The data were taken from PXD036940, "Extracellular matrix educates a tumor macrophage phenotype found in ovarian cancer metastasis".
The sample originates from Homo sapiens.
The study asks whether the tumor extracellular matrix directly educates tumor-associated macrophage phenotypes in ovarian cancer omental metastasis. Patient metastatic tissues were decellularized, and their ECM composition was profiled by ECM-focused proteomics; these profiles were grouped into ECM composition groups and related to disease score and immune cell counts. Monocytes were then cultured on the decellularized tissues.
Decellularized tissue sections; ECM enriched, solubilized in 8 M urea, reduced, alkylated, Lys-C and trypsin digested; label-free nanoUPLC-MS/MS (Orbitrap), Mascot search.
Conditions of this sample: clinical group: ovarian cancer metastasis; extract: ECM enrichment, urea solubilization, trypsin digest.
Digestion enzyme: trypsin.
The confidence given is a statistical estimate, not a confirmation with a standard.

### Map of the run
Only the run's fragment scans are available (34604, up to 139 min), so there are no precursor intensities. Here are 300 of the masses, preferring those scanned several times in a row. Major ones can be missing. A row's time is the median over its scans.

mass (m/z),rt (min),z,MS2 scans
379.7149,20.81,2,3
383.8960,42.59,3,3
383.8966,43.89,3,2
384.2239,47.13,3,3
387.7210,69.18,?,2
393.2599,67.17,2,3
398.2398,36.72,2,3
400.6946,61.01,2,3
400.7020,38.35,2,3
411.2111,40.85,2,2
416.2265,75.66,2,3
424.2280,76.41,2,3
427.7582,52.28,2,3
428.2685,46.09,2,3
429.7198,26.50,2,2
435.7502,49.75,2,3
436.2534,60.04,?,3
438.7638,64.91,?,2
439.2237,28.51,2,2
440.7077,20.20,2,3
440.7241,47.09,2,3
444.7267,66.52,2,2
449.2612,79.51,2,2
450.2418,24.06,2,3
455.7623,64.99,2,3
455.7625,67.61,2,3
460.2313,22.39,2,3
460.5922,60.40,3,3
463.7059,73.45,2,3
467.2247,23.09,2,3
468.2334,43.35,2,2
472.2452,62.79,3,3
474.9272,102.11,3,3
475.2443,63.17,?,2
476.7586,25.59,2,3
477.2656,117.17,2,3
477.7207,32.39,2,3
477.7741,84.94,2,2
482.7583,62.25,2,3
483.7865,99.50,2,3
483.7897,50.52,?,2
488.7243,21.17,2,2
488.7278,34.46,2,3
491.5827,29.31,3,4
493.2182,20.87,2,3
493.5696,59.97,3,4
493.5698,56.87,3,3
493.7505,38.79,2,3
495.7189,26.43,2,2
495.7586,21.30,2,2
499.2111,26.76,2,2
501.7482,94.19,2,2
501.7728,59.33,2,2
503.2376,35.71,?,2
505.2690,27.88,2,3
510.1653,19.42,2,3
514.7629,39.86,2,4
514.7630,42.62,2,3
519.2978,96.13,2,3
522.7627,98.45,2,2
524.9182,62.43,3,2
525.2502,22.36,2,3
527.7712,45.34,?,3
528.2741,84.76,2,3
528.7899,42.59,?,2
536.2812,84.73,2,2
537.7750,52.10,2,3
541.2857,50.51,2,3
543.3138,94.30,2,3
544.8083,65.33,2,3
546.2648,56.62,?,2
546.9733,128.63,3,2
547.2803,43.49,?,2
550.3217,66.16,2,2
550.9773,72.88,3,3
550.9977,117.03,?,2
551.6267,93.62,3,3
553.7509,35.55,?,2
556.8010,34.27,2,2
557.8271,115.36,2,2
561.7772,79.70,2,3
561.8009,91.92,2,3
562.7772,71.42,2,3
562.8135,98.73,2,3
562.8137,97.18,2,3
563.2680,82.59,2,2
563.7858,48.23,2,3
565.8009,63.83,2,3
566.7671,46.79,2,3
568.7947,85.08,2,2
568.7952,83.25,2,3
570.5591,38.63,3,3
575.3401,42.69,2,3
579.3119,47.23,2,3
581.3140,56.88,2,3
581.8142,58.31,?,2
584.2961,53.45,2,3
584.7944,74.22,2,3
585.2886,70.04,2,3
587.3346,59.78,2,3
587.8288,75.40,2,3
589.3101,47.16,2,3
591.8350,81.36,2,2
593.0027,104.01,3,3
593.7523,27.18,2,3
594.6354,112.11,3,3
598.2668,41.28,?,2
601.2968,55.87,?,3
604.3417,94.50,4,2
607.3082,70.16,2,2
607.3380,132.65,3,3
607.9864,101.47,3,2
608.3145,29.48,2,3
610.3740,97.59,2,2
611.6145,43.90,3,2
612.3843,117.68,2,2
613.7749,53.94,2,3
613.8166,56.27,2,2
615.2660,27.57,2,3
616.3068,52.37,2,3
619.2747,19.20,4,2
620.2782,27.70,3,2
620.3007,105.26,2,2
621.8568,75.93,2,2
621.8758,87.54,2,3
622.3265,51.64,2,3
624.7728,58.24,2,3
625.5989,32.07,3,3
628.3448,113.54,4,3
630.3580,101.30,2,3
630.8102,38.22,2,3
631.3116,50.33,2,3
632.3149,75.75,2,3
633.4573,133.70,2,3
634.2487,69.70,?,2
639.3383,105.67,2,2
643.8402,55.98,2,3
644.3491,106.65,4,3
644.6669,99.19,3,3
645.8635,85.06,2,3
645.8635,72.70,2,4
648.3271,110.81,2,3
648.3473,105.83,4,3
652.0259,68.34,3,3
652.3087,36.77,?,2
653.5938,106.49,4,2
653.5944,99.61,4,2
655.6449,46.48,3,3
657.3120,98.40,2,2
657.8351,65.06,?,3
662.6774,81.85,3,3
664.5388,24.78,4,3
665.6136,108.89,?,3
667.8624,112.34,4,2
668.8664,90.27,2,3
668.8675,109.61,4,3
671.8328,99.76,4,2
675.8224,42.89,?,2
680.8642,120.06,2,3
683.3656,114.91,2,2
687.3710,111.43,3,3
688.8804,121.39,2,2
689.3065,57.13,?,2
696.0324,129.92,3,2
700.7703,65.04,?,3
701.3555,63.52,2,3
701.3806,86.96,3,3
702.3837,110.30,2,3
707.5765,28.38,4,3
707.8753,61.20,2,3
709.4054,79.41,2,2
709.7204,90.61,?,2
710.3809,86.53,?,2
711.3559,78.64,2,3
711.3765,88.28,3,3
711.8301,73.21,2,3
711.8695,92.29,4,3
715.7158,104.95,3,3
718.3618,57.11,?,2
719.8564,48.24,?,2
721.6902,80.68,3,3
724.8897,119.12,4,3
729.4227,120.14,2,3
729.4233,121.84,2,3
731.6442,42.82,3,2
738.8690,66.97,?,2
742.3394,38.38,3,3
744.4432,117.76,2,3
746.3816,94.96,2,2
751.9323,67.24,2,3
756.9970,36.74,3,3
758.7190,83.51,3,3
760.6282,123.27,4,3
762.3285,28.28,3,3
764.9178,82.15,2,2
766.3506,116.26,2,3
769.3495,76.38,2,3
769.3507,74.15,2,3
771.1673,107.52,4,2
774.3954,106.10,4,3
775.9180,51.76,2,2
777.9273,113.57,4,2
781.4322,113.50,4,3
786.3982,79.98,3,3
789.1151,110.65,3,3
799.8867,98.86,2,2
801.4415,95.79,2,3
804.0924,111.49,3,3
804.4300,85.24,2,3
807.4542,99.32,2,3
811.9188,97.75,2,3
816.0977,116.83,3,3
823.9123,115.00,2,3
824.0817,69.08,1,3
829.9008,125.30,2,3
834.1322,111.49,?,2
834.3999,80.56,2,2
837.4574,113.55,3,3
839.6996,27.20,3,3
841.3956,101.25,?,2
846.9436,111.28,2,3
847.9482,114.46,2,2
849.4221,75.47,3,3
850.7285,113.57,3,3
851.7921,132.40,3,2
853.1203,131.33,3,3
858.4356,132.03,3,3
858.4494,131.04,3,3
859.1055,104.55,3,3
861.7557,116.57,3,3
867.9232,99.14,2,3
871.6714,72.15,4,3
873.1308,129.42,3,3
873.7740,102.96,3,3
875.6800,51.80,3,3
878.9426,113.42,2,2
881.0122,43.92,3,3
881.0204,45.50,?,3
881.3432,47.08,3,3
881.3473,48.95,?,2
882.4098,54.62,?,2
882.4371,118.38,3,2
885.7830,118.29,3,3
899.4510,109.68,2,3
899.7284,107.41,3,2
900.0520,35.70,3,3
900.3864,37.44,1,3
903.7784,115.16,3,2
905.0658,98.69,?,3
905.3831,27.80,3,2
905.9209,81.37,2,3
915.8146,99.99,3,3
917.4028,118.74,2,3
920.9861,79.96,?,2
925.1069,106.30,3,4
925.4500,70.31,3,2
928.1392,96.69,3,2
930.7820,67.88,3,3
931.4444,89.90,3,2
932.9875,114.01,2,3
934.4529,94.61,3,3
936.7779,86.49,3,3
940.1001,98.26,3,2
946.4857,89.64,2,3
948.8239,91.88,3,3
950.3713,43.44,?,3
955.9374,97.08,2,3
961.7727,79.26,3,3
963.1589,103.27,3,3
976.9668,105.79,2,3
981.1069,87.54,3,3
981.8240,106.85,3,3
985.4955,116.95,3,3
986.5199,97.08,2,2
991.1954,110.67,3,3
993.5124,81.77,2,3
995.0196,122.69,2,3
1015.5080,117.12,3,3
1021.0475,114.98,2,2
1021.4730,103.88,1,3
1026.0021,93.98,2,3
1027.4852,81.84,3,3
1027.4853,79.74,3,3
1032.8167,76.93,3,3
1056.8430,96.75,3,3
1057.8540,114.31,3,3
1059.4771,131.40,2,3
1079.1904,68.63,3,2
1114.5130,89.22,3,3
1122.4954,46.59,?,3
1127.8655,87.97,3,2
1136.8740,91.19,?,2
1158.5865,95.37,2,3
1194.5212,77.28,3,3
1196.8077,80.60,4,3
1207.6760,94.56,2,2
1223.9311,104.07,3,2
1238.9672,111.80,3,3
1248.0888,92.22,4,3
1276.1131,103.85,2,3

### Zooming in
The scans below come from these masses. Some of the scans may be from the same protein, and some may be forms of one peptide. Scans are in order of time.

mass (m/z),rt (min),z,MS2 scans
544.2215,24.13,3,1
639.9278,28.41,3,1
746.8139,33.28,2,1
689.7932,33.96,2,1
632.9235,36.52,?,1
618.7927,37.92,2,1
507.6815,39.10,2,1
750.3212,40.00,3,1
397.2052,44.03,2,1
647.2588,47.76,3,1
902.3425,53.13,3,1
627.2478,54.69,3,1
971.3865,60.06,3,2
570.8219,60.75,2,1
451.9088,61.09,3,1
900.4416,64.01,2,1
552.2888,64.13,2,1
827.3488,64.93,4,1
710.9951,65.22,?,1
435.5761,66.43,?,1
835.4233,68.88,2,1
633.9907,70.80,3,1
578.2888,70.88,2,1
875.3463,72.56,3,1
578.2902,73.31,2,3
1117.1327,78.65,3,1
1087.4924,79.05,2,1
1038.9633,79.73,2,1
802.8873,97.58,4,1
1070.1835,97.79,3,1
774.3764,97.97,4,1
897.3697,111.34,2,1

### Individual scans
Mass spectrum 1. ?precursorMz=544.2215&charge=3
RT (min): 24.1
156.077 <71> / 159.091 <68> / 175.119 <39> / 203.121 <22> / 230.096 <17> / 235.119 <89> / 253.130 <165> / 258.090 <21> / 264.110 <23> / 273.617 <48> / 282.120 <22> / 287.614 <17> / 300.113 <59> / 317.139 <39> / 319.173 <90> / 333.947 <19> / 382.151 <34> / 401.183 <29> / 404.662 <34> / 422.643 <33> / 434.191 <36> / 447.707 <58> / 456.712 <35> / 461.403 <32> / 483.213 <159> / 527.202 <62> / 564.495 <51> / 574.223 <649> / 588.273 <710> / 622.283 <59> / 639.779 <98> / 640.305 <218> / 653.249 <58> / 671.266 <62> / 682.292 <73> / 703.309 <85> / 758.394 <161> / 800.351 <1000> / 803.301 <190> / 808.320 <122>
Sequences that fit:
1. C(cam)RPC(cam)PC(cam)PDGPDSGR	99%
Fragment matches:
  800.351 y8
  588.273 y6
  574.223 b4
  319.173 y3
  300.113 b2-NH3
  317.139 b2
  175.119 y1
  258.090 internal PC(cam)
  287.614 b4++
  230.096 internal PC(cam)-CO

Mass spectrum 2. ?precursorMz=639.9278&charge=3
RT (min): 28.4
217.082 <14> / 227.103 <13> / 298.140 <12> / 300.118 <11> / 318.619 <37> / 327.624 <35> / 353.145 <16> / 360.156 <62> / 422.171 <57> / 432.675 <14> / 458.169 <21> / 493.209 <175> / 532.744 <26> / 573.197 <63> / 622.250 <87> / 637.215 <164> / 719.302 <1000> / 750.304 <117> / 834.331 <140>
Sequences that fit:
1. QC(cam)HNNIDTTDPEAC(cam)DK	90%
Fragment matches:
  719.302 y6
  493.209 y4
  637.215 b5-NH3
  834.331 y7
  750.304 b6-NH3
  622.250 y5
  573.197 internal PEAC(cam)D
  360.156 y6++
  422.171 y3
  318.619 b5-H2O++
  327.624 b5++
  458.169 internal PEAC(cam)
  217.082 internal DT
  432.675 b7-H2O++
  227.103 internal PE
  298.140 internal PEA

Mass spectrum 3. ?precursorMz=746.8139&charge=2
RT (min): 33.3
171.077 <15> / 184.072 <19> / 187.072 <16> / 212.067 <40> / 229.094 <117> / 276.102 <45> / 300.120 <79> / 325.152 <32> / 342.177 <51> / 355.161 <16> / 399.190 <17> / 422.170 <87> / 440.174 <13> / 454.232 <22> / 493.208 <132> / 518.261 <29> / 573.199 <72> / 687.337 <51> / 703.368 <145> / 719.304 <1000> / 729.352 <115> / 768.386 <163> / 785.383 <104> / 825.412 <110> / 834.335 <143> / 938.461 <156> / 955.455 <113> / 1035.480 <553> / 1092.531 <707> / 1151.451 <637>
Compared with scan 2, this peptide measures about 425.15 Da lighter. Recurring here: that scan's y3, y4, y6 and y7.
Sequences that fit:
1. NNIDTTDPEAC(cam)DK	99%
Fragment matches:
  719.304 y6
  1151.451 y10
  834.335 y7
  493.208 y4
  229.094 b2
  422.170 y3
  573.199 internal PEAC(cam)D
  342.177 b3
  212.067 b2-NH3
  325.152 b3-NH3
  440.174 b4-NH3

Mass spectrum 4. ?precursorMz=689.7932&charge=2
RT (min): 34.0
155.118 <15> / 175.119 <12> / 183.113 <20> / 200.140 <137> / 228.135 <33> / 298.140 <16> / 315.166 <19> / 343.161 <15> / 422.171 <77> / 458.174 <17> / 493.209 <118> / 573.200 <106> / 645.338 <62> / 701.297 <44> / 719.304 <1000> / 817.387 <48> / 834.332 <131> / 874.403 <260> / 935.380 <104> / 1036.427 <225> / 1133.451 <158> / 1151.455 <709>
Relative to scan 3, this peptide measures about 114.04 Da lighter. Shared peaks include that scan's y3, y4, y6, y7 and y10. Shifted by that mass: scan 3's b3 to 228.135 (b2 here).
Sequences that fit:
1. NIDTTDPEAC(cam)DK	99%
Fragment matches:
  719.304 y6
  1151.455 y10
  1036.427 y9
  1133.451 y10-H2O
  200.140 a2
  834.332 y7
  493.209 y4
  573.200 internal PEAC(cam)D
  935.380 y8
  422.171 y3
  701.297 y6-H2O
  228.135 b2
  315.166 a3
  458.174 internal PEAC(cam)
  298.140 internal PEA
  343.161 b3

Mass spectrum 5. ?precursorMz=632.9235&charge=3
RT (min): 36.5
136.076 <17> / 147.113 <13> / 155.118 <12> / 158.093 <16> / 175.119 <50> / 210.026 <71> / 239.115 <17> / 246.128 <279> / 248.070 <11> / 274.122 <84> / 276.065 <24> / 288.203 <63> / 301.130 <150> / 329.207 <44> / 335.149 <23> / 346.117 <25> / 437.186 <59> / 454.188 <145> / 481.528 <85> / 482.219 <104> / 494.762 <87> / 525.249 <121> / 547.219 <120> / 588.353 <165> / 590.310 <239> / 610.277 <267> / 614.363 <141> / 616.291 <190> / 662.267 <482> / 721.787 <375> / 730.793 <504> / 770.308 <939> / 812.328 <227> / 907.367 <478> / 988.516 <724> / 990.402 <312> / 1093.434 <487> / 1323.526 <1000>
Sequences that fit:
1. C(cam)LYHTEGEHC(cam)QFC(cam)R	99%
Fragment matches:
  1323.526 y10
  770.308 y5
  730.793 y11++
  1093.434 y8
  662.267 y10++
  907.367 y6
  721.787 y11-H2O++
  990.402 b8
  246.128 a2
  610.277 y4
  812.328 y12++
  301.130 internal YH
  454.188 y6++
  547.219 y8++
  482.219 y3
  274.122 b2
  437.186 b3
  175.119 y1
  335.149 y2
  136.076 immonium Y
  239.115 internal HT
  158.093 y1-NH3

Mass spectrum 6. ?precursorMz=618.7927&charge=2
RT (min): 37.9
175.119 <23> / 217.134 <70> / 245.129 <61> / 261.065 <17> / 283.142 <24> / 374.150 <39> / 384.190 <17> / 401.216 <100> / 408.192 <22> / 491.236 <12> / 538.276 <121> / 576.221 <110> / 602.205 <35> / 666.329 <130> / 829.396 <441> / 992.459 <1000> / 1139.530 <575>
Sequences that fit:
1. PFYYQHPER	99%
Fragment matches:
  992.459 y7
  1139.530 y8
  829.396 y6
  666.329 y5
  538.276 y4
  401.216 y3
  217.134 a2
  245.129 b2
  175.119 y1
  408.192 b3
  384.190 y3-NH3

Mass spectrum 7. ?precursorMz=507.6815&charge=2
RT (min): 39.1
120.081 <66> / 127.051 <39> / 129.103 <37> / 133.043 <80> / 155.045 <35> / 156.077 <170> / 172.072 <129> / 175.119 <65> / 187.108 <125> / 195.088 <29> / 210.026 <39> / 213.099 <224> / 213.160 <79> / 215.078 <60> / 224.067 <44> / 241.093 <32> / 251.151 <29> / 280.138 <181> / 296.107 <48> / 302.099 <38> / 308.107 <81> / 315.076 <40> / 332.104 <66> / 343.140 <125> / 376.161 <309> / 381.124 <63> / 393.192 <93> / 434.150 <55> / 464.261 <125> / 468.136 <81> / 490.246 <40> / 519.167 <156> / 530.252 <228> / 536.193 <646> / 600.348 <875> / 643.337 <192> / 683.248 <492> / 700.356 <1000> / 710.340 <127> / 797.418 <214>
Sequences that fit:
1. GNC(cam)FC(cam)YGH	99%
Fragment matches:
  536.193 y4
  376.161 y3
  213.099 y2
  156.077 y1
  172.072 b2
  468.136 internal C(cam)FC(cam)
  133.043 immonium C(cam)
  332.104 b3
  120.081 immonium F
  381.124 internal C(cam)YG
  315.076 b3-NH3
  155.045 b2-NH3
  195.088 y2-H2O

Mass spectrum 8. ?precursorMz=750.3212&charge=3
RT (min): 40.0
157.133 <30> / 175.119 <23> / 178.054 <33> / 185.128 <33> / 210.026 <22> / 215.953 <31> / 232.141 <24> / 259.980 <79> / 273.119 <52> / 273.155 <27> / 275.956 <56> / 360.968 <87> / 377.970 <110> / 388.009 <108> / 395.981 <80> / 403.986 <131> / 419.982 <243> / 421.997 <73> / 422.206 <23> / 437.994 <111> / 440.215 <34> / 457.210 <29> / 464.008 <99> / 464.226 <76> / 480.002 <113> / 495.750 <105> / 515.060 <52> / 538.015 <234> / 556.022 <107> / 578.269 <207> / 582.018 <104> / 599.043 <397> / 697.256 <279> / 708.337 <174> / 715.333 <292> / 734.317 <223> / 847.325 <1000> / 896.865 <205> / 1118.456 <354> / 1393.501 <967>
Sequences that fit:
1. LATGNVSGGVC(cam)DDC(cam)QHNTMGR	99%
Fragment matches:
  847.325 y15++
  1393.501 y11
  1118.456 y9
  715.333 y6
  697.256 y11++
  578.269 y5
  896.865 y16++
  464.226 y4
  273.119 internal TGN
  440.215 b5-NH3
  185.128 b2
  157.133 a2
  232.141 y2
  422.206 y7++
  175.119 y1

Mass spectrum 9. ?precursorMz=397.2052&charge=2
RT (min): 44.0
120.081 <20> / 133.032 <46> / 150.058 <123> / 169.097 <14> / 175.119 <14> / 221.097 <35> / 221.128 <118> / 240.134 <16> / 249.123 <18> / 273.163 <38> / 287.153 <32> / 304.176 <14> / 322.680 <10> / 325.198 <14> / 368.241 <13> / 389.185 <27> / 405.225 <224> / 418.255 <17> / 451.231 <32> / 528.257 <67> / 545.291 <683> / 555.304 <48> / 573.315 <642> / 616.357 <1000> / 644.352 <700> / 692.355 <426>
Sequences that fit:
1. TFRPAAM	99%
Fragment matches:
  616.357 a6
  644.352 b6
  545.291 y5
  573.315 b5
  692.355 y6
  405.225 b3
  150.058 y1
  221.128 a2
  528.257 y5-NH3
  555.304 b5-H2O
  221.097 y2
  389.185 y4
  120.081 immonium F
  249.123 b2
  240.134 internal PAA
  169.097 internal PA
  325.198 internal RPA
  304.176 internal FR
  322.680 b6++

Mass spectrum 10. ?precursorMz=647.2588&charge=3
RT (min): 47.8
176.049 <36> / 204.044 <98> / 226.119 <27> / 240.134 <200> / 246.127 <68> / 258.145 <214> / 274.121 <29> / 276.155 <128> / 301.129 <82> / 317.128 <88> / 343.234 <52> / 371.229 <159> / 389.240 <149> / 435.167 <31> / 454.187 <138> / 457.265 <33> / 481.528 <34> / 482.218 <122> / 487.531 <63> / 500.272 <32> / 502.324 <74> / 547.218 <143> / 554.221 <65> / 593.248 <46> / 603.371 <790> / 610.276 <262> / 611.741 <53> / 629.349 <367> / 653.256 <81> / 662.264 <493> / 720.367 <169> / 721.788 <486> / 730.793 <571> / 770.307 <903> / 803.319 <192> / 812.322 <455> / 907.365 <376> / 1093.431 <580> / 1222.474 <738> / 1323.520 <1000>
Against scan 5, the neutral mass is about 43.01 Da heavier. The peaks in common include scan 5's y6, y6++, y8, y8++, y10, y10++, y11++ and y12++. Shifted by that mass: that scan's b2 to 317.128.
Sequences that fit:
1. (carb)-C(cam)LYHTEGEHC(cam)QFC(cam)R	90%
Fragment matches:
  1323.520 y10
  770.307 y5
  1222.474 y9
  1093.431 y8
  730.793 y11++
  662.264 y10++
  721.788 y11-H2O++
  812.322 y12++
  907.365 y6
  610.276 y4
  803.319 b12++
  547.218 y8++
  454.187 y6++
  482.218 y3
  204.044 b1
  317.128 b2
  301.129 internal YH
  653.256 y10-H2O++
  487.531 y11+++
  611.741 y9++
  593.248 y4-NH3
  176.049 a1

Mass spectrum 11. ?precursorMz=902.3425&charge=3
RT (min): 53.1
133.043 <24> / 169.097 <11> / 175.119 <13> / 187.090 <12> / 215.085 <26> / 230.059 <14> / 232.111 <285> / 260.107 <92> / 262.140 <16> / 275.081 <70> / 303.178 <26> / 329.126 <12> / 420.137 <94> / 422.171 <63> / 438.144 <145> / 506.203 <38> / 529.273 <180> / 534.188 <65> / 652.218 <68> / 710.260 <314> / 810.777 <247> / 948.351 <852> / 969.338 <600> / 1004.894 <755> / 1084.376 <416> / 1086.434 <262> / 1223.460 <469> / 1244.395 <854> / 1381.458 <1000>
Sequences that fit:
1. C(cam)VC(cam)NYLGTVQEHC(cam)N(deam)GSDC(cam)QC(cam)DK	98%
Fragment matches:
  1381.458 y11
  1244.395 y10
  948.351 y16++
  1004.894 y17++
  969.338 y8
  1223.460 y20++
  1084.376 y9
  710.260 y5
  232.111 a2
  1086.434 y18++
  810.777 y13-H2O++
  438.144 internal C(cam)NY
  420.137 b3
  260.107 b2
  275.081 internal C(cam)N
  422.171 y3
  133.043 a1
  262.140 y2

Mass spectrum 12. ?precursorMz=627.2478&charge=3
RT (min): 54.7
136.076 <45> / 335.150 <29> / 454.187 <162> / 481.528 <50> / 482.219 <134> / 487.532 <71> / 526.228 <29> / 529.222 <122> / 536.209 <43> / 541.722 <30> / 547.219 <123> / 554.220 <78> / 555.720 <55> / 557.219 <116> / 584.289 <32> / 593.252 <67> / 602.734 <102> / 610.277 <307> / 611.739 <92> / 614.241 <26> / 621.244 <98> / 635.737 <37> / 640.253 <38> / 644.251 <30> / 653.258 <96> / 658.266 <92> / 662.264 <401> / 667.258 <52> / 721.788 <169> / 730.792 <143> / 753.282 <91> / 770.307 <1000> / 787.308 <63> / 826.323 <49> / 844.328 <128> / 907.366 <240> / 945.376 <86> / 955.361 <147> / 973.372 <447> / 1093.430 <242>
Relative to scan 5, the neutral mass is about 17.03 Da lighter. Recurring here: scan 5's y4, y5, y6, y6++, y8, y8++, y10++ and y11++. Shifted by that mass: scan 5's b8 to 973.372.
Sequences that fit:
1. C(pyrocam)LYHTEGEHC(cam)QFC(cam)R	70%
Fragment matches:
  770.307 y5
  973.372 b8
  662.264 y10++
  610.277 y4
  1093.430 y8
  907.366 y6
  721.788 y11-H2O++
  454.187 y6++
  955.361 b8-H2O
  730.792 y11++
  482.219 y3
  844.328 b7
  547.219 y8++
  529.222 a4
  557.219 b4
  602.734 y9-H2O++
  621.244 precursor-H2O+++
  653.258 y10-H2O++
  658.266 b5
  611.739 y9++
  753.282 y5-NH3
  945.376 a8
  487.532 y11+++
  593.252 y4-NH3
  787.308 b6
  555.720 b9++
  826.323 b7-H2O
  136.076 immonium Y
  640.253 b5-H2O
  635.737 b10++
  335.150 y2

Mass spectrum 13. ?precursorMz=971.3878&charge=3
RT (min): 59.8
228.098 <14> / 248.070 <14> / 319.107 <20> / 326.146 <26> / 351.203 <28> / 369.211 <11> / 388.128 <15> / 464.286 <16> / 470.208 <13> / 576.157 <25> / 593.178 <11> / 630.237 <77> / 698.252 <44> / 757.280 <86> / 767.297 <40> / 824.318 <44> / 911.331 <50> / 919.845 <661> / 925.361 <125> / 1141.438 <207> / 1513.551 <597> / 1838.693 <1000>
Sequences that fit:
1. SC(cam)AC(cam)NPLGTIPGGNPC(cam)DSETGHC(cam)YC(cam)K	90%
Fragment matches:
  1838.693 y16
  919.845 y16++
  1513.551 y12
  1141.438 y9
  925.361 y7
  757.280 y12++
  630.237 y4
  911.331 y16-NH3++
  824.318 y6
  767.297 y5
  326.146 internal PGGN
  576.157 b5-NH3
  319.107 b3
  248.070 b2
  470.208 y3
  593.178 b5
  369.211 internal PLGT

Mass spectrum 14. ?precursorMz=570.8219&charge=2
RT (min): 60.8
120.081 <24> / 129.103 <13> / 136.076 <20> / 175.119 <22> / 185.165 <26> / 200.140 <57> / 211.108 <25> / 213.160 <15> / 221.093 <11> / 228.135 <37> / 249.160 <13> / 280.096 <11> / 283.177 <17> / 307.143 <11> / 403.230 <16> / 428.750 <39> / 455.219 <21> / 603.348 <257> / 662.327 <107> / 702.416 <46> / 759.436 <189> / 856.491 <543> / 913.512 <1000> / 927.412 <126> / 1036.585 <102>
Sequences that fit:
1. NLGPGVSIVER	99%
Fragment matches:
  913.512 y9
  856.491 y8
  603.348 y5
  759.436 y7
  200.140 a2
  702.416 y6
  428.750 y8++
  228.135 b2
  185.165 internal IV-CO
  211.108 b2-NH3
  175.119 y1
  403.230 y3
  213.160 internal IV

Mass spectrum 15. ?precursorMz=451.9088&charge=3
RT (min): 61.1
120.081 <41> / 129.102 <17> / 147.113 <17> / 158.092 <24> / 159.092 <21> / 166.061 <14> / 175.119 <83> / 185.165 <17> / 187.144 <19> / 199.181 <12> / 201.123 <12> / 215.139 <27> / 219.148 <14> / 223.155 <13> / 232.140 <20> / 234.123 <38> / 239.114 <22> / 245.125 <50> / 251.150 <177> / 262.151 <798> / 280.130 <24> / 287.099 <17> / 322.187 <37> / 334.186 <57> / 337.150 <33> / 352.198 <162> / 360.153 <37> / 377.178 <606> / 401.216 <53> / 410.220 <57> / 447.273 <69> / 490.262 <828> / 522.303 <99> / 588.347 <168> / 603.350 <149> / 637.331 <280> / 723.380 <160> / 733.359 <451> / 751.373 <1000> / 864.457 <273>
Sequences that fit:
1. LHTLGDNLLDSR	99%
Fragment matches:
  751.373 b7
  490.262 y4
  262.151 y2
  377.178 y3
  733.359 b7-H2O
  637.331 b6
  864.457 b8
  251.150 b2
  352.198 b3
  723.380 a7
  603.350 y5
  522.303 b5
  175.119 y1
  447.273 b4-H2O
  334.186 b3-H2O
  245.125 y2-NH3
  360.153 y3-NH3
  215.139 internal TL
  158.092 y1-NH3
  239.114 internal HT
  187.144 internal TL-CO
  287.099 internal GDN
  223.155 a2

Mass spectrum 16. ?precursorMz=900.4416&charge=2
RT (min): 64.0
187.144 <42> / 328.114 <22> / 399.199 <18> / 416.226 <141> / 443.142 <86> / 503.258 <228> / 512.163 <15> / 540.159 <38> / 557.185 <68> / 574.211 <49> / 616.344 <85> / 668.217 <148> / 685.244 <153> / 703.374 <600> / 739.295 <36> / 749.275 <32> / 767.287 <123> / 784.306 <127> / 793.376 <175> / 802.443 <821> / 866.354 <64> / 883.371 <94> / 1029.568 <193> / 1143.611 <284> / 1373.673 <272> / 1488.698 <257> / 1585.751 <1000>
Sequences that fit:
1. TIPDDDNQVVSLSPGSR	99%
Fragment matches:
  1585.751 y15
  802.443 y8
  703.374 y7
  1143.611 y11
  1373.673 y13
  1488.698 y14
  503.258 y5
  1029.568 y10
  793.376 y15++
  685.244 internal PDDDNQ
  416.226 y4
  443.142 internal PDDD
  616.344 y6
  557.185 internal PDDDN
  187.144 a2
  328.114 internal PDD
  399.199 y4-NH3

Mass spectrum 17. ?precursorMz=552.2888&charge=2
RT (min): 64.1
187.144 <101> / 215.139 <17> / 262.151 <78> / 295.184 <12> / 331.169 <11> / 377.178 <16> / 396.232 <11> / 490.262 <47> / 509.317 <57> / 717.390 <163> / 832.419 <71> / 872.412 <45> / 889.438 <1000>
Against scan 15, the neutral mass is about 250.14 Da lighter. Shared peaks include scan 15's y2, y3 and y4.
Sequences that fit:
1. TLGDNLLDSR	99%
Fragment matches:
  889.438 y8
  717.390 y6
  187.144 a2
  262.151 y2
  832.419 y7
  490.262 y4
  872.412 y8-NH3
  215.139 b2
  377.178 y3

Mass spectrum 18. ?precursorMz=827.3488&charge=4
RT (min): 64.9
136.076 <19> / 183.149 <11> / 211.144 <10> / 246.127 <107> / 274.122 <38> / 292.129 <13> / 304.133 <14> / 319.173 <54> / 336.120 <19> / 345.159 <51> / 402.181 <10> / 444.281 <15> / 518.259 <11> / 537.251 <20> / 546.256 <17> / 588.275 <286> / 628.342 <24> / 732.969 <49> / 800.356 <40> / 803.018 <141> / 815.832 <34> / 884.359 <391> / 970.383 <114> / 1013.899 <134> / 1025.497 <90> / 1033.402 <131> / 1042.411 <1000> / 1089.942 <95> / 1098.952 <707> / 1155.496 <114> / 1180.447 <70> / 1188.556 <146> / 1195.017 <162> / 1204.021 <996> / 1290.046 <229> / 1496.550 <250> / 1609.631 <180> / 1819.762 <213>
Against scan 1, the neutral mass is about 1675.72 Da heavier. Shared peaks include that scan's y3, y6 and y8.
Sequences that fit:
1. C(cam)LAGYYGDPIIGSGDHC(cam)RPC(cam)PC(cam)PDGPDSGR	99%
Fragment matches:
  1042.411 y19++
  1204.021 y22++
  1098.952 y20++
  884.359 y15++
  588.275 y6
  1290.046 y24++
  1195.017 y22-H2O++
  803.018 y22+++
  1013.899 y18++
  1033.402 y19-H2O++
  1155.496 y21++
  970.383 y17++
  246.127 a2
  1089.942 y20-H2O++
  319.173 y3
  345.159 b3
  732.969 y20+++
  800.356 y8
  274.122 b2
  815.832 y14++
  336.120 internal YGD
  136.076 immonium Y
  292.129 internal AGY
  183.149 internal PI-CO
  402.181 b4
  211.144 internal PI

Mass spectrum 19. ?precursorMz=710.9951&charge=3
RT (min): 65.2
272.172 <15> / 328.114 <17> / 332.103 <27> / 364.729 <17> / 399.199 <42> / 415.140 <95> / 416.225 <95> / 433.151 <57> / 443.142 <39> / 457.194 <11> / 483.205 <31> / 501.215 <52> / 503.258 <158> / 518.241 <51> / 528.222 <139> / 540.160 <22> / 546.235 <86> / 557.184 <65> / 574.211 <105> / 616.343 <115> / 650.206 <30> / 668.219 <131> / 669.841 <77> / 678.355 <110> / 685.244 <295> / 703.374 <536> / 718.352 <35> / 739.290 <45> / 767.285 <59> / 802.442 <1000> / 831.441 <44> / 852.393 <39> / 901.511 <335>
Against scan 16, this peptide measures about 331.09 Da heavier. Recurring here: scan 16's y4, y5, y6, y7 and y8.
Sequences that fit:
1. C(cam)GNTIPDDDNQVVSLSPGSR	90%
Fragment matches:
  802.442 y8
  703.374 y7
  901.511 y9
  685.244 internal PDDDNQ
  503.258 y5
  528.222 b5-H2O
  616.343 y6
  416.225 y4
  415.140 b4-H2O
  546.235 b5
  557.184 internal PDDDN
  433.151 b4
  518.241 a5
  399.199 y4-NH3
  443.142 internal PDDD
  332.103 b3
  328.114 internal PDD

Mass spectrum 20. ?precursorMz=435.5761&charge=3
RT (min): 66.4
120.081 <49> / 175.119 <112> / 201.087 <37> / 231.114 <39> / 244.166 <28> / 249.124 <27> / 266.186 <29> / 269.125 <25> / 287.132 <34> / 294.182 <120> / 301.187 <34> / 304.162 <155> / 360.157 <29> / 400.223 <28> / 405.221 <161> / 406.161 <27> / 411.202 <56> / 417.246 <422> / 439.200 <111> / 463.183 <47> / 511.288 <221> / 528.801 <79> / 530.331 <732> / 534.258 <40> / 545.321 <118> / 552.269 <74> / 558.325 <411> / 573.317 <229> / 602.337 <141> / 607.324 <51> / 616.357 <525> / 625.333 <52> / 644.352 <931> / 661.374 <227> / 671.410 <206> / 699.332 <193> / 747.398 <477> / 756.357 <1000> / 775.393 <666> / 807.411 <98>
Relative to scan 9, the neutral mass is about 511.31 Da heavier. Shared peaks include that scan's b2, b3, b5 and b6. Shifted by that mass: scan 9's y1 to 661.374 (y5 here).
Sequences that fit:
1. TFRPAAMLIER	99%
Fragment matches:
  644.352 b6
  530.331 y4
  775.393 b7
  616.357 a6
  747.398 a7
  417.246 y3
  573.317 b5
  661.374 y5
  405.221 b3
  304.162 y2
  602.337 y10++
  545.321 a5
  175.119 y1
  528.801 y9++
  120.081 immonium F
  231.114 b2-H2O
  287.132 y2-NH3
  400.223 y3-NH3
  249.124 b2

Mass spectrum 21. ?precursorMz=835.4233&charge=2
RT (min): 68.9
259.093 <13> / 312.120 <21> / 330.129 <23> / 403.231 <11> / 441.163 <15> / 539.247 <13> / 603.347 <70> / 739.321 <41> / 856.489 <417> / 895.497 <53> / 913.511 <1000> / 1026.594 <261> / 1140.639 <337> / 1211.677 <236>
Against scan 14, the neutral mass is about 529.20 Da heavier. Recurring here: that scan's y3, y5, y8 and y9.
Sequences that fit:
1. EAEEANLGPGVSIVER	99%
Fragment matches:
  913.511 y9
  856.489 y8
  1140.639 y11
  1026.594 y10
  1211.677 y12
  603.347 y5
  895.497 y9-H2O
  739.321 b7-H2O
  330.129 b3
  312.120 b3-H2O
  441.163 b4-H2O
  259.093 internal EE
  403.231 y3

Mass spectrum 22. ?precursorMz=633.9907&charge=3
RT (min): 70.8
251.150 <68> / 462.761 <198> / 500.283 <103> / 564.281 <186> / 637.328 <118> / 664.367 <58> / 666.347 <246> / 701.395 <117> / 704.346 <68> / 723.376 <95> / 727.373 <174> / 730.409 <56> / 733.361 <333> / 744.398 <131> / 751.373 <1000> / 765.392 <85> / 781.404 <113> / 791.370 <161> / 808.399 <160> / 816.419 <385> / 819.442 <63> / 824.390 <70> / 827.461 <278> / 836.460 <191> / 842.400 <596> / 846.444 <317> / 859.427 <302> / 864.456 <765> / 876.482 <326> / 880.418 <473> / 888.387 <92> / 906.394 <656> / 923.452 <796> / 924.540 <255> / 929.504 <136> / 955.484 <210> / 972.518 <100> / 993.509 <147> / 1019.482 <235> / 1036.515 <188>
Sequences that fit: unknown

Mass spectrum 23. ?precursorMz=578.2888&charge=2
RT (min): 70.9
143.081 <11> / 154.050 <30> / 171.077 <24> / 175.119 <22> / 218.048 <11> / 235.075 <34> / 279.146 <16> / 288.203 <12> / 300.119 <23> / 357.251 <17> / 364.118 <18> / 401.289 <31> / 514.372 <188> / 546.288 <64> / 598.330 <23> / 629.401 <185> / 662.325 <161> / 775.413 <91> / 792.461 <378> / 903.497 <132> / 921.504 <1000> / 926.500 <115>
Sequences that fit:
1. SM(ox)EYDILIR	99%
Fragment matches:
  921.504 y7
  792.461 y6
  514.372 y4
  629.401 y5
  903.497 y7-H2O
  546.288 precursor-CH4SO++
  235.075 b2
  401.289 y3
  171.077 b2-CH4SO
  300.119 b3-CH4SO
  175.119 y1
  364.118 b3
  288.203 y2

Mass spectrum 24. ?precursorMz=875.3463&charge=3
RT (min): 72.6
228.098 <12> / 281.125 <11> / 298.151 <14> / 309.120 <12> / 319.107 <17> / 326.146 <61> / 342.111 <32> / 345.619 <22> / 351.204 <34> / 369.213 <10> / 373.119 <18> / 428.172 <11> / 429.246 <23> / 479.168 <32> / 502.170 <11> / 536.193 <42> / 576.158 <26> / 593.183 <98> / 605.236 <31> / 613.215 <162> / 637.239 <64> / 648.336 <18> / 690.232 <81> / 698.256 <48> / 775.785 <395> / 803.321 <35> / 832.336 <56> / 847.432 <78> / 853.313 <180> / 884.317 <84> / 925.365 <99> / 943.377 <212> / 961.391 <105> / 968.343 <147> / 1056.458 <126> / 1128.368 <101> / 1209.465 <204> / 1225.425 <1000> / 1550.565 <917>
Compared with scan 13, this peptide measures about 288.12 Da lighter. Recurring here: scan 13's b3 and b5. Shifted by that mass: scan 13's y4 to 342.111 (y2 here), y5 to 479.168 (y3 here), y6 to 536.193 (y4 here), y7 to 637.239 (y5 here), y9 to 853.313 (y7 here).
Sequences that fit:
1. SC(cam)AC(cam)NPLGTIPGGNPC(cam)DSETGHC(cam)Y	99%
Fragment matches:
  1225.425 y10
  1550.565 y14
  775.785 y14++
  943.377 b9-H2O
  853.313 y7
  613.215 y10++
  968.343 y8
  1056.458 b10-H2O
  961.391 b9
  1128.368 y9
  593.183 b5
  690.232 b6
  637.239 y5
  326.146 internal PGGN
  832.336 y15++
  536.193 y4
  803.321 b7
  342.111 y2
  479.168 y3
  576.158 b5-NH3
  373.119 internal PC(cam)D
  319.107 b3
  369.213 internal PLGT

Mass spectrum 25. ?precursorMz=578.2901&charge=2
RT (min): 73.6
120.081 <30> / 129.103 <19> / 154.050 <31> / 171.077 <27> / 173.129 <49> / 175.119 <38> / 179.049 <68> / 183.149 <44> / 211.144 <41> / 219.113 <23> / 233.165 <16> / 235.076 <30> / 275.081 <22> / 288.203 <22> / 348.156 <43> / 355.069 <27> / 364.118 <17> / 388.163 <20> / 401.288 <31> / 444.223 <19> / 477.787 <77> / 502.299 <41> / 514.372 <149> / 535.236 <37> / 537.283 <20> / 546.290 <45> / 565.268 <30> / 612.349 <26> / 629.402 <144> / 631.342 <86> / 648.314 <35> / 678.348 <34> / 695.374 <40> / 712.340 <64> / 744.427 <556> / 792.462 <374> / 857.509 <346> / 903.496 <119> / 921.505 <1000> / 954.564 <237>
Same precursor as scan 23, but 3 min later. Recurring here: that scan's b3, y1, y2, y3, y4, y5, y6 and y7.
Sequences that fit:
1. SM(ox)EYDILIR	99%
Fragment matches:
  921.505 y7
  792.462 y6
  514.372 y4
  629.402 y5
  903.496 y7-H2O
  546.290 precursor-CH4SO++
  175.119 y1
  401.288 y3
  235.076 b2
  171.077 b2-CH4SO
  288.203 y2
  364.118 b3

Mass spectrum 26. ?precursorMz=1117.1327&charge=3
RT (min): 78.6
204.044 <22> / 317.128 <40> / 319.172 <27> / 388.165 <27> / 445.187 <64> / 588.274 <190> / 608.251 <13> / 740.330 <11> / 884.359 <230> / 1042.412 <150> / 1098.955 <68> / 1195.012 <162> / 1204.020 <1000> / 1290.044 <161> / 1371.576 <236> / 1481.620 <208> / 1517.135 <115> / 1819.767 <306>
Sequences that fit:
1. (carb)-C(cam)LAGYYGDPIIGSGDHC(cam)RPC(cam)PC(cam)PDGPDSGR	40%
Fragment matches:
  1204.020 y22++
  1371.576 y25++
  884.359 y15++
  1481.620 y27++
  588.274 y6
  1195.012 y22-H2O++
  1290.044 y24++
  1042.412 y19++
  1517.135 y28++
  1098.955 y20++
  445.187 b4
  317.128 b2
  388.165 b3
  319.172 y3
  204.044 b1
  608.251 b5

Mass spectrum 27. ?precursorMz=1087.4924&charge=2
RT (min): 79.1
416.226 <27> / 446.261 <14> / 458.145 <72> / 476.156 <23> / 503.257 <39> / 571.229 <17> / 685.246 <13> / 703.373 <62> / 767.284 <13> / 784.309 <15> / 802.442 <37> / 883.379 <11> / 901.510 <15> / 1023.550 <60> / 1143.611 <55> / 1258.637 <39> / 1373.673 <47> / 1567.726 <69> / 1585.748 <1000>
Relative to scan 19, the neutral mass is about 43.01 Da heavier. The peaks in common include scan 19's y4, y5, y7, y8 and y9. Shifted by that mass: that scan's b4 to 476.156.
Sequences that fit:
1. (carb)-C(cam)GNTIPDDDNQVVSLSPGSR	85%
Fragment matches:
  1585.748 y15
  458.145 b4-H2O
  1567.726 y15-H2O
  703.373 y7
  1143.611 y11
  1373.673 y13
  1258.637 y12
  503.257 y5
  802.442 y8
  416.226 y4
  476.156 b4
  571.229 b5-H2O
  901.510 y9
  685.246 internal PDDDNQ

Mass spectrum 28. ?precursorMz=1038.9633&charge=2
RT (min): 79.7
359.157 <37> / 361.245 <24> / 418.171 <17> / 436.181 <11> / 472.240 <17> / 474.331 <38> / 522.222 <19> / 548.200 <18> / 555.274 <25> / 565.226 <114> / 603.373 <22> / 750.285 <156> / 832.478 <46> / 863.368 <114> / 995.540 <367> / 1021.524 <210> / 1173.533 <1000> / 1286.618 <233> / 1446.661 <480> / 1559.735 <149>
Sequences that fit:
1. ATGQC(cam)LC(cam)LPNVIGQN(deam)C(cam)DR	55%
2. ATGQC(cam)LC(cam)LPNVIGQ(deam)NC(cam)DR	30%
Fragment matches for the first candidate:
  1173.533 y10
  1446.661 y12
  1286.618 y11
  750.285 y6
  1559.735 y13
  863.368 y7

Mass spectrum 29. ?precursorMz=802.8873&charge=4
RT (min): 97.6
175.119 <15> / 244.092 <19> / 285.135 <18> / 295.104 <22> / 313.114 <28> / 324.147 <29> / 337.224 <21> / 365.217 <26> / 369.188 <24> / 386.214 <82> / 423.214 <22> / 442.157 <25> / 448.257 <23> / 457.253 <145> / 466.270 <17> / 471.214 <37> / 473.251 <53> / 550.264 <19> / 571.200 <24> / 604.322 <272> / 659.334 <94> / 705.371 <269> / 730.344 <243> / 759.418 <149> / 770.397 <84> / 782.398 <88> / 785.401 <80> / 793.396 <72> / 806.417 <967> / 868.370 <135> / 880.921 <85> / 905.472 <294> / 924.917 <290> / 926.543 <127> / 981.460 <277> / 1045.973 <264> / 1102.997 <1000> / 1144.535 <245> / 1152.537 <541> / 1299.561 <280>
Sequences that fit:
1. NSQDPYHETLNPDSHLIENVVTTFAPNR	90%
Fragment matches:
  1102.997 b19++
  806.417 y7
  1152.537 b20++
  924.917 b16++
  1299.561 b11
  981.460 b17++
  604.322 y5
  705.371 y6
  1045.973 b18++
  457.253 y4
  868.370 b15++
  386.214 y3
  313.114 b3-NH3
  369.188 y3-NH3
  244.092 internal QD
  550.264 internal PDSHL
  175.119 y1

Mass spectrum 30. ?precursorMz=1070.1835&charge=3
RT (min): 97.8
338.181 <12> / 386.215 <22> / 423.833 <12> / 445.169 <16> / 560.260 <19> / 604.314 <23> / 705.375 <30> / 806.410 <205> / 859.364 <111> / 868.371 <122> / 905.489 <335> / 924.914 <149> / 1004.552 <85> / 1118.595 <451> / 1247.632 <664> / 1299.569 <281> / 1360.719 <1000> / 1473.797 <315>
The same neutral mass as scan 29, at another charge and at about the same time. Shared peaks include scan 29's b11, b15++, b16++, y3, y5, y6 and y7.
Sequences that fit:
1. NSQDPYHETLNPDSHLIENVVTTFAPNR	90%
Fragment matches:
  1360.719 y12
  1247.632 y11
  1118.595 y10
  905.489 y8
  1473.797 y13
  1299.569 b11
  806.410 y7
  924.914 b16++
  868.371 b15++
  859.364 b15-H2O++
  1004.552 y9
  705.375 y6
  604.314 y5
  386.215 y3
  445.169 b4
  338.181 internal SHL

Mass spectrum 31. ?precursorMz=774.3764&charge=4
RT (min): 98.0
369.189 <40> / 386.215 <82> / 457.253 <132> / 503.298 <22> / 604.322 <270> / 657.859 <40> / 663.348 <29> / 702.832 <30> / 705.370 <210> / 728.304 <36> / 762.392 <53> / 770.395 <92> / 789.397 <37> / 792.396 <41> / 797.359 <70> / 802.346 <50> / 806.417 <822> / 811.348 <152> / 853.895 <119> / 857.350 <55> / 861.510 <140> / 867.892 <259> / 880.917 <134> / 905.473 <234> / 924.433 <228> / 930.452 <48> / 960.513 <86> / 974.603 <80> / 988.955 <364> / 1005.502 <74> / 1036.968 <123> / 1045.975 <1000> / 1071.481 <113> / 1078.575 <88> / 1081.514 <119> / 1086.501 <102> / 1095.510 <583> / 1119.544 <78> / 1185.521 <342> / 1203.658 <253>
Relative to scan 29, this peptide measures about 114.04 Da lighter. The peaks in common include that scan's y3, y4, y5, y6 and y7. Moved by the same mass, divided by the ion's charge: scan 29's b11 to 1185.521 (b10 here), b15++ to 811.348 (b14++ here), b16++ to 867.892 (b15++ here), b17++ to 924.433 (b16++ here), b18++ to 988.955 (b17++ here).
Sequences that fit:
1. SQDPYHETLNPDSHLIENVVTTFAPNR	99%
Fragment matches:
  1045.975 b18++
  806.417 y7
  1095.510 b19++
  988.955 b17++
  1185.521 b10
  604.322 y5
  867.892 b15++
  924.433 b16++
  705.370 y6
  811.348 b14++
  457.253 y4
  1036.968 b18-H2O++
  1071.481 b9
  1086.501 b19-H2O++
  386.215 y3
  857.350 b7
  802.346 b14-H2O++
  369.189 y3-NH3
  789.397 y7-NH3
  728.304 b6
  663.348 internal PDSHLI

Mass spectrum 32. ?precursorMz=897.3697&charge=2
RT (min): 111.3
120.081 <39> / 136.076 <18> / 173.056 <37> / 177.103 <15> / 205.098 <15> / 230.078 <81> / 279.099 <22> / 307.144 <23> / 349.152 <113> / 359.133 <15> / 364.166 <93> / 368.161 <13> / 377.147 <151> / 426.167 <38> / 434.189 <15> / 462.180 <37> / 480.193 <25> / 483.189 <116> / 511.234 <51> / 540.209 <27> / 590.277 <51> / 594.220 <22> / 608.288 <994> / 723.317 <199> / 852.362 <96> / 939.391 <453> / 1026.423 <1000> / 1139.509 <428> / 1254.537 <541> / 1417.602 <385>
Sequences that fit:
1. (carb)-EGFYDLSSEDPFGC(cam)K	85%
Fragment matches:
  1026.423 y9
  608.288 y5
  1254.537 y11
  939.391 y8
  1139.509 y10
  1417.602 y12
  723.317 y6
  377.147 b3
  483.189 internal GFYD
  349.152 a3
  852.362 y7
  364.166 y3
  230.078 b2
  511.234 y4
  120.081 immonium F
  426.167 internal FYD
  462.180 internal PFGC(cam)
  173.056 b1
  540.209 b4
  307.144 y2
  279.099 internal YD
  136.076 immonium Y
  359.133 b3-H2O
  177.103 internal GF-CO
  205.098 internal GF
  368.161 internal GFY

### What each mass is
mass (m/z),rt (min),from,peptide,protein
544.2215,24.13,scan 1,C(cam)RPC(cam)PC(cam)PDGPDSGR,LAMB1
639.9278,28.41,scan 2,QC(cam)HNNIDTTDPEAC(cam)DK,LAMB1
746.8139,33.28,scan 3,NNIDTTDPEAC(cam)DK,LAMB1
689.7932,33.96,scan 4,NIDTTDPEAC(cam)DK,LAMB1
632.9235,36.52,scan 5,C(cam)LYHTEGEHC(cam)QFC(cam)R,LAMB1
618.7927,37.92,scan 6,PFYYQHPER,LAMB1
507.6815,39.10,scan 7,GNC(cam)FC(cam)YGH,LAMB1 (or a close relative)
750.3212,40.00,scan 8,LATGNVSGGVC(cam)DDC(cam)QHNTMGR,LAMB1
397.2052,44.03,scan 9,TFRPAAM,LAMB1 (or a close relative)
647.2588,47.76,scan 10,(carb)-C(cam)LYHTEGEHC(cam)QFC(cam)R,LAMB1
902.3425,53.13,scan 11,C(cam)VC(cam)NYLGTVQEHC(cam)N(deam)GSDC(cam)QC(cam)DK,LAMB1
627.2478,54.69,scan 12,C(pyrocam)LYHTEGEHC(cam)QFC(cam)R (uncertain),"LAMB1, if the peptide is right"
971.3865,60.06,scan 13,SC(cam)AC(cam)NPLGTIPGGNPC(cam)DSETGHC(cam)YC(cam)K,LAMB1
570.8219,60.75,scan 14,NLGPGVSIVER,LAMB1
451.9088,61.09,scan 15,LHTLGDNLLDSR,LAMB1
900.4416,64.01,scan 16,TIPDDDNQVVSLSPGSR,LAMB1
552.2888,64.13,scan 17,TLGDNLLDSR,LAMB1
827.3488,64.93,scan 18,C(cam)LAGYYGDPIIGSGDHC(cam)RPC(cam)PC(cam)PDGPDSGR,LAMB1
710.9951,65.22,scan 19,C(cam)GNTIPDDDNQVVSLSPGSR,LAMB1
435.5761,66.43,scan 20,TFRPAAMLIER,LAMB1
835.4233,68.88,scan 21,EAEEANLGPGVSIVER,LAMB1
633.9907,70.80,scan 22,unknown,-
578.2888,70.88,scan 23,SM(ox)EYDILIR,LAMB1
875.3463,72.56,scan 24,SC(cam)AC(cam)NPLGTIPGGNPC(cam)DSETGHC(cam)Y,LAMB1
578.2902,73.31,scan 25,SM(ox)EYDILIR,LAMB1
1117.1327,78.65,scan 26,(carb)-C(cam)LAGYYGDPIIGSGDHC(cam)RPC(cam)PC(cam)PDGPDSGR (only a guess),"LAMB1, if the peptide is right"
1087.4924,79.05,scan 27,(carb)-C(cam)GNTIPDDDNQVVSLSPGSR,LAMB1
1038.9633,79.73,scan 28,ATGQC(cam)LC(cam)LPNVIGQN(deam)C(cam)DR (site uncertain),LAMB1
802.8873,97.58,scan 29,NSQDPYHETLNPDSHLIENVVTTFAPNR,LAMB1
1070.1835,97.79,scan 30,NSQDPYHETLNPDSHLIENVVTTFAPNR,LAMB1
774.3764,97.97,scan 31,SQDPYHETLNPDSHLIENVVTTFAPNR,LAMB1
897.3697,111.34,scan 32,(carb)-EGFYDLSSEDPFGC(cam)K,LAMB1

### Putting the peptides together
- Scans 1, 2, 3, 4, 5, 6, 7, 8, 9, 10, 11, 13, 14, 15, 16, 17, 18, 19, 20, 21, 23, 24, 25, 27, 28, 29, 30, 31 and 32: 25 peptides of Laminin subunit beta-1 (LAMB1, P07942). These scans cover residues 80-107, 142-152, 240-251, 269-276, 352-372, 379-387, 442-482, 558-573, 607-615, 643-662, 898-927, 977-992, 1000-1013 and 1028-1067 of its 1786 residues. 2 of the peptides could also come from a close relative. Scans 12 and 26 may belong here too.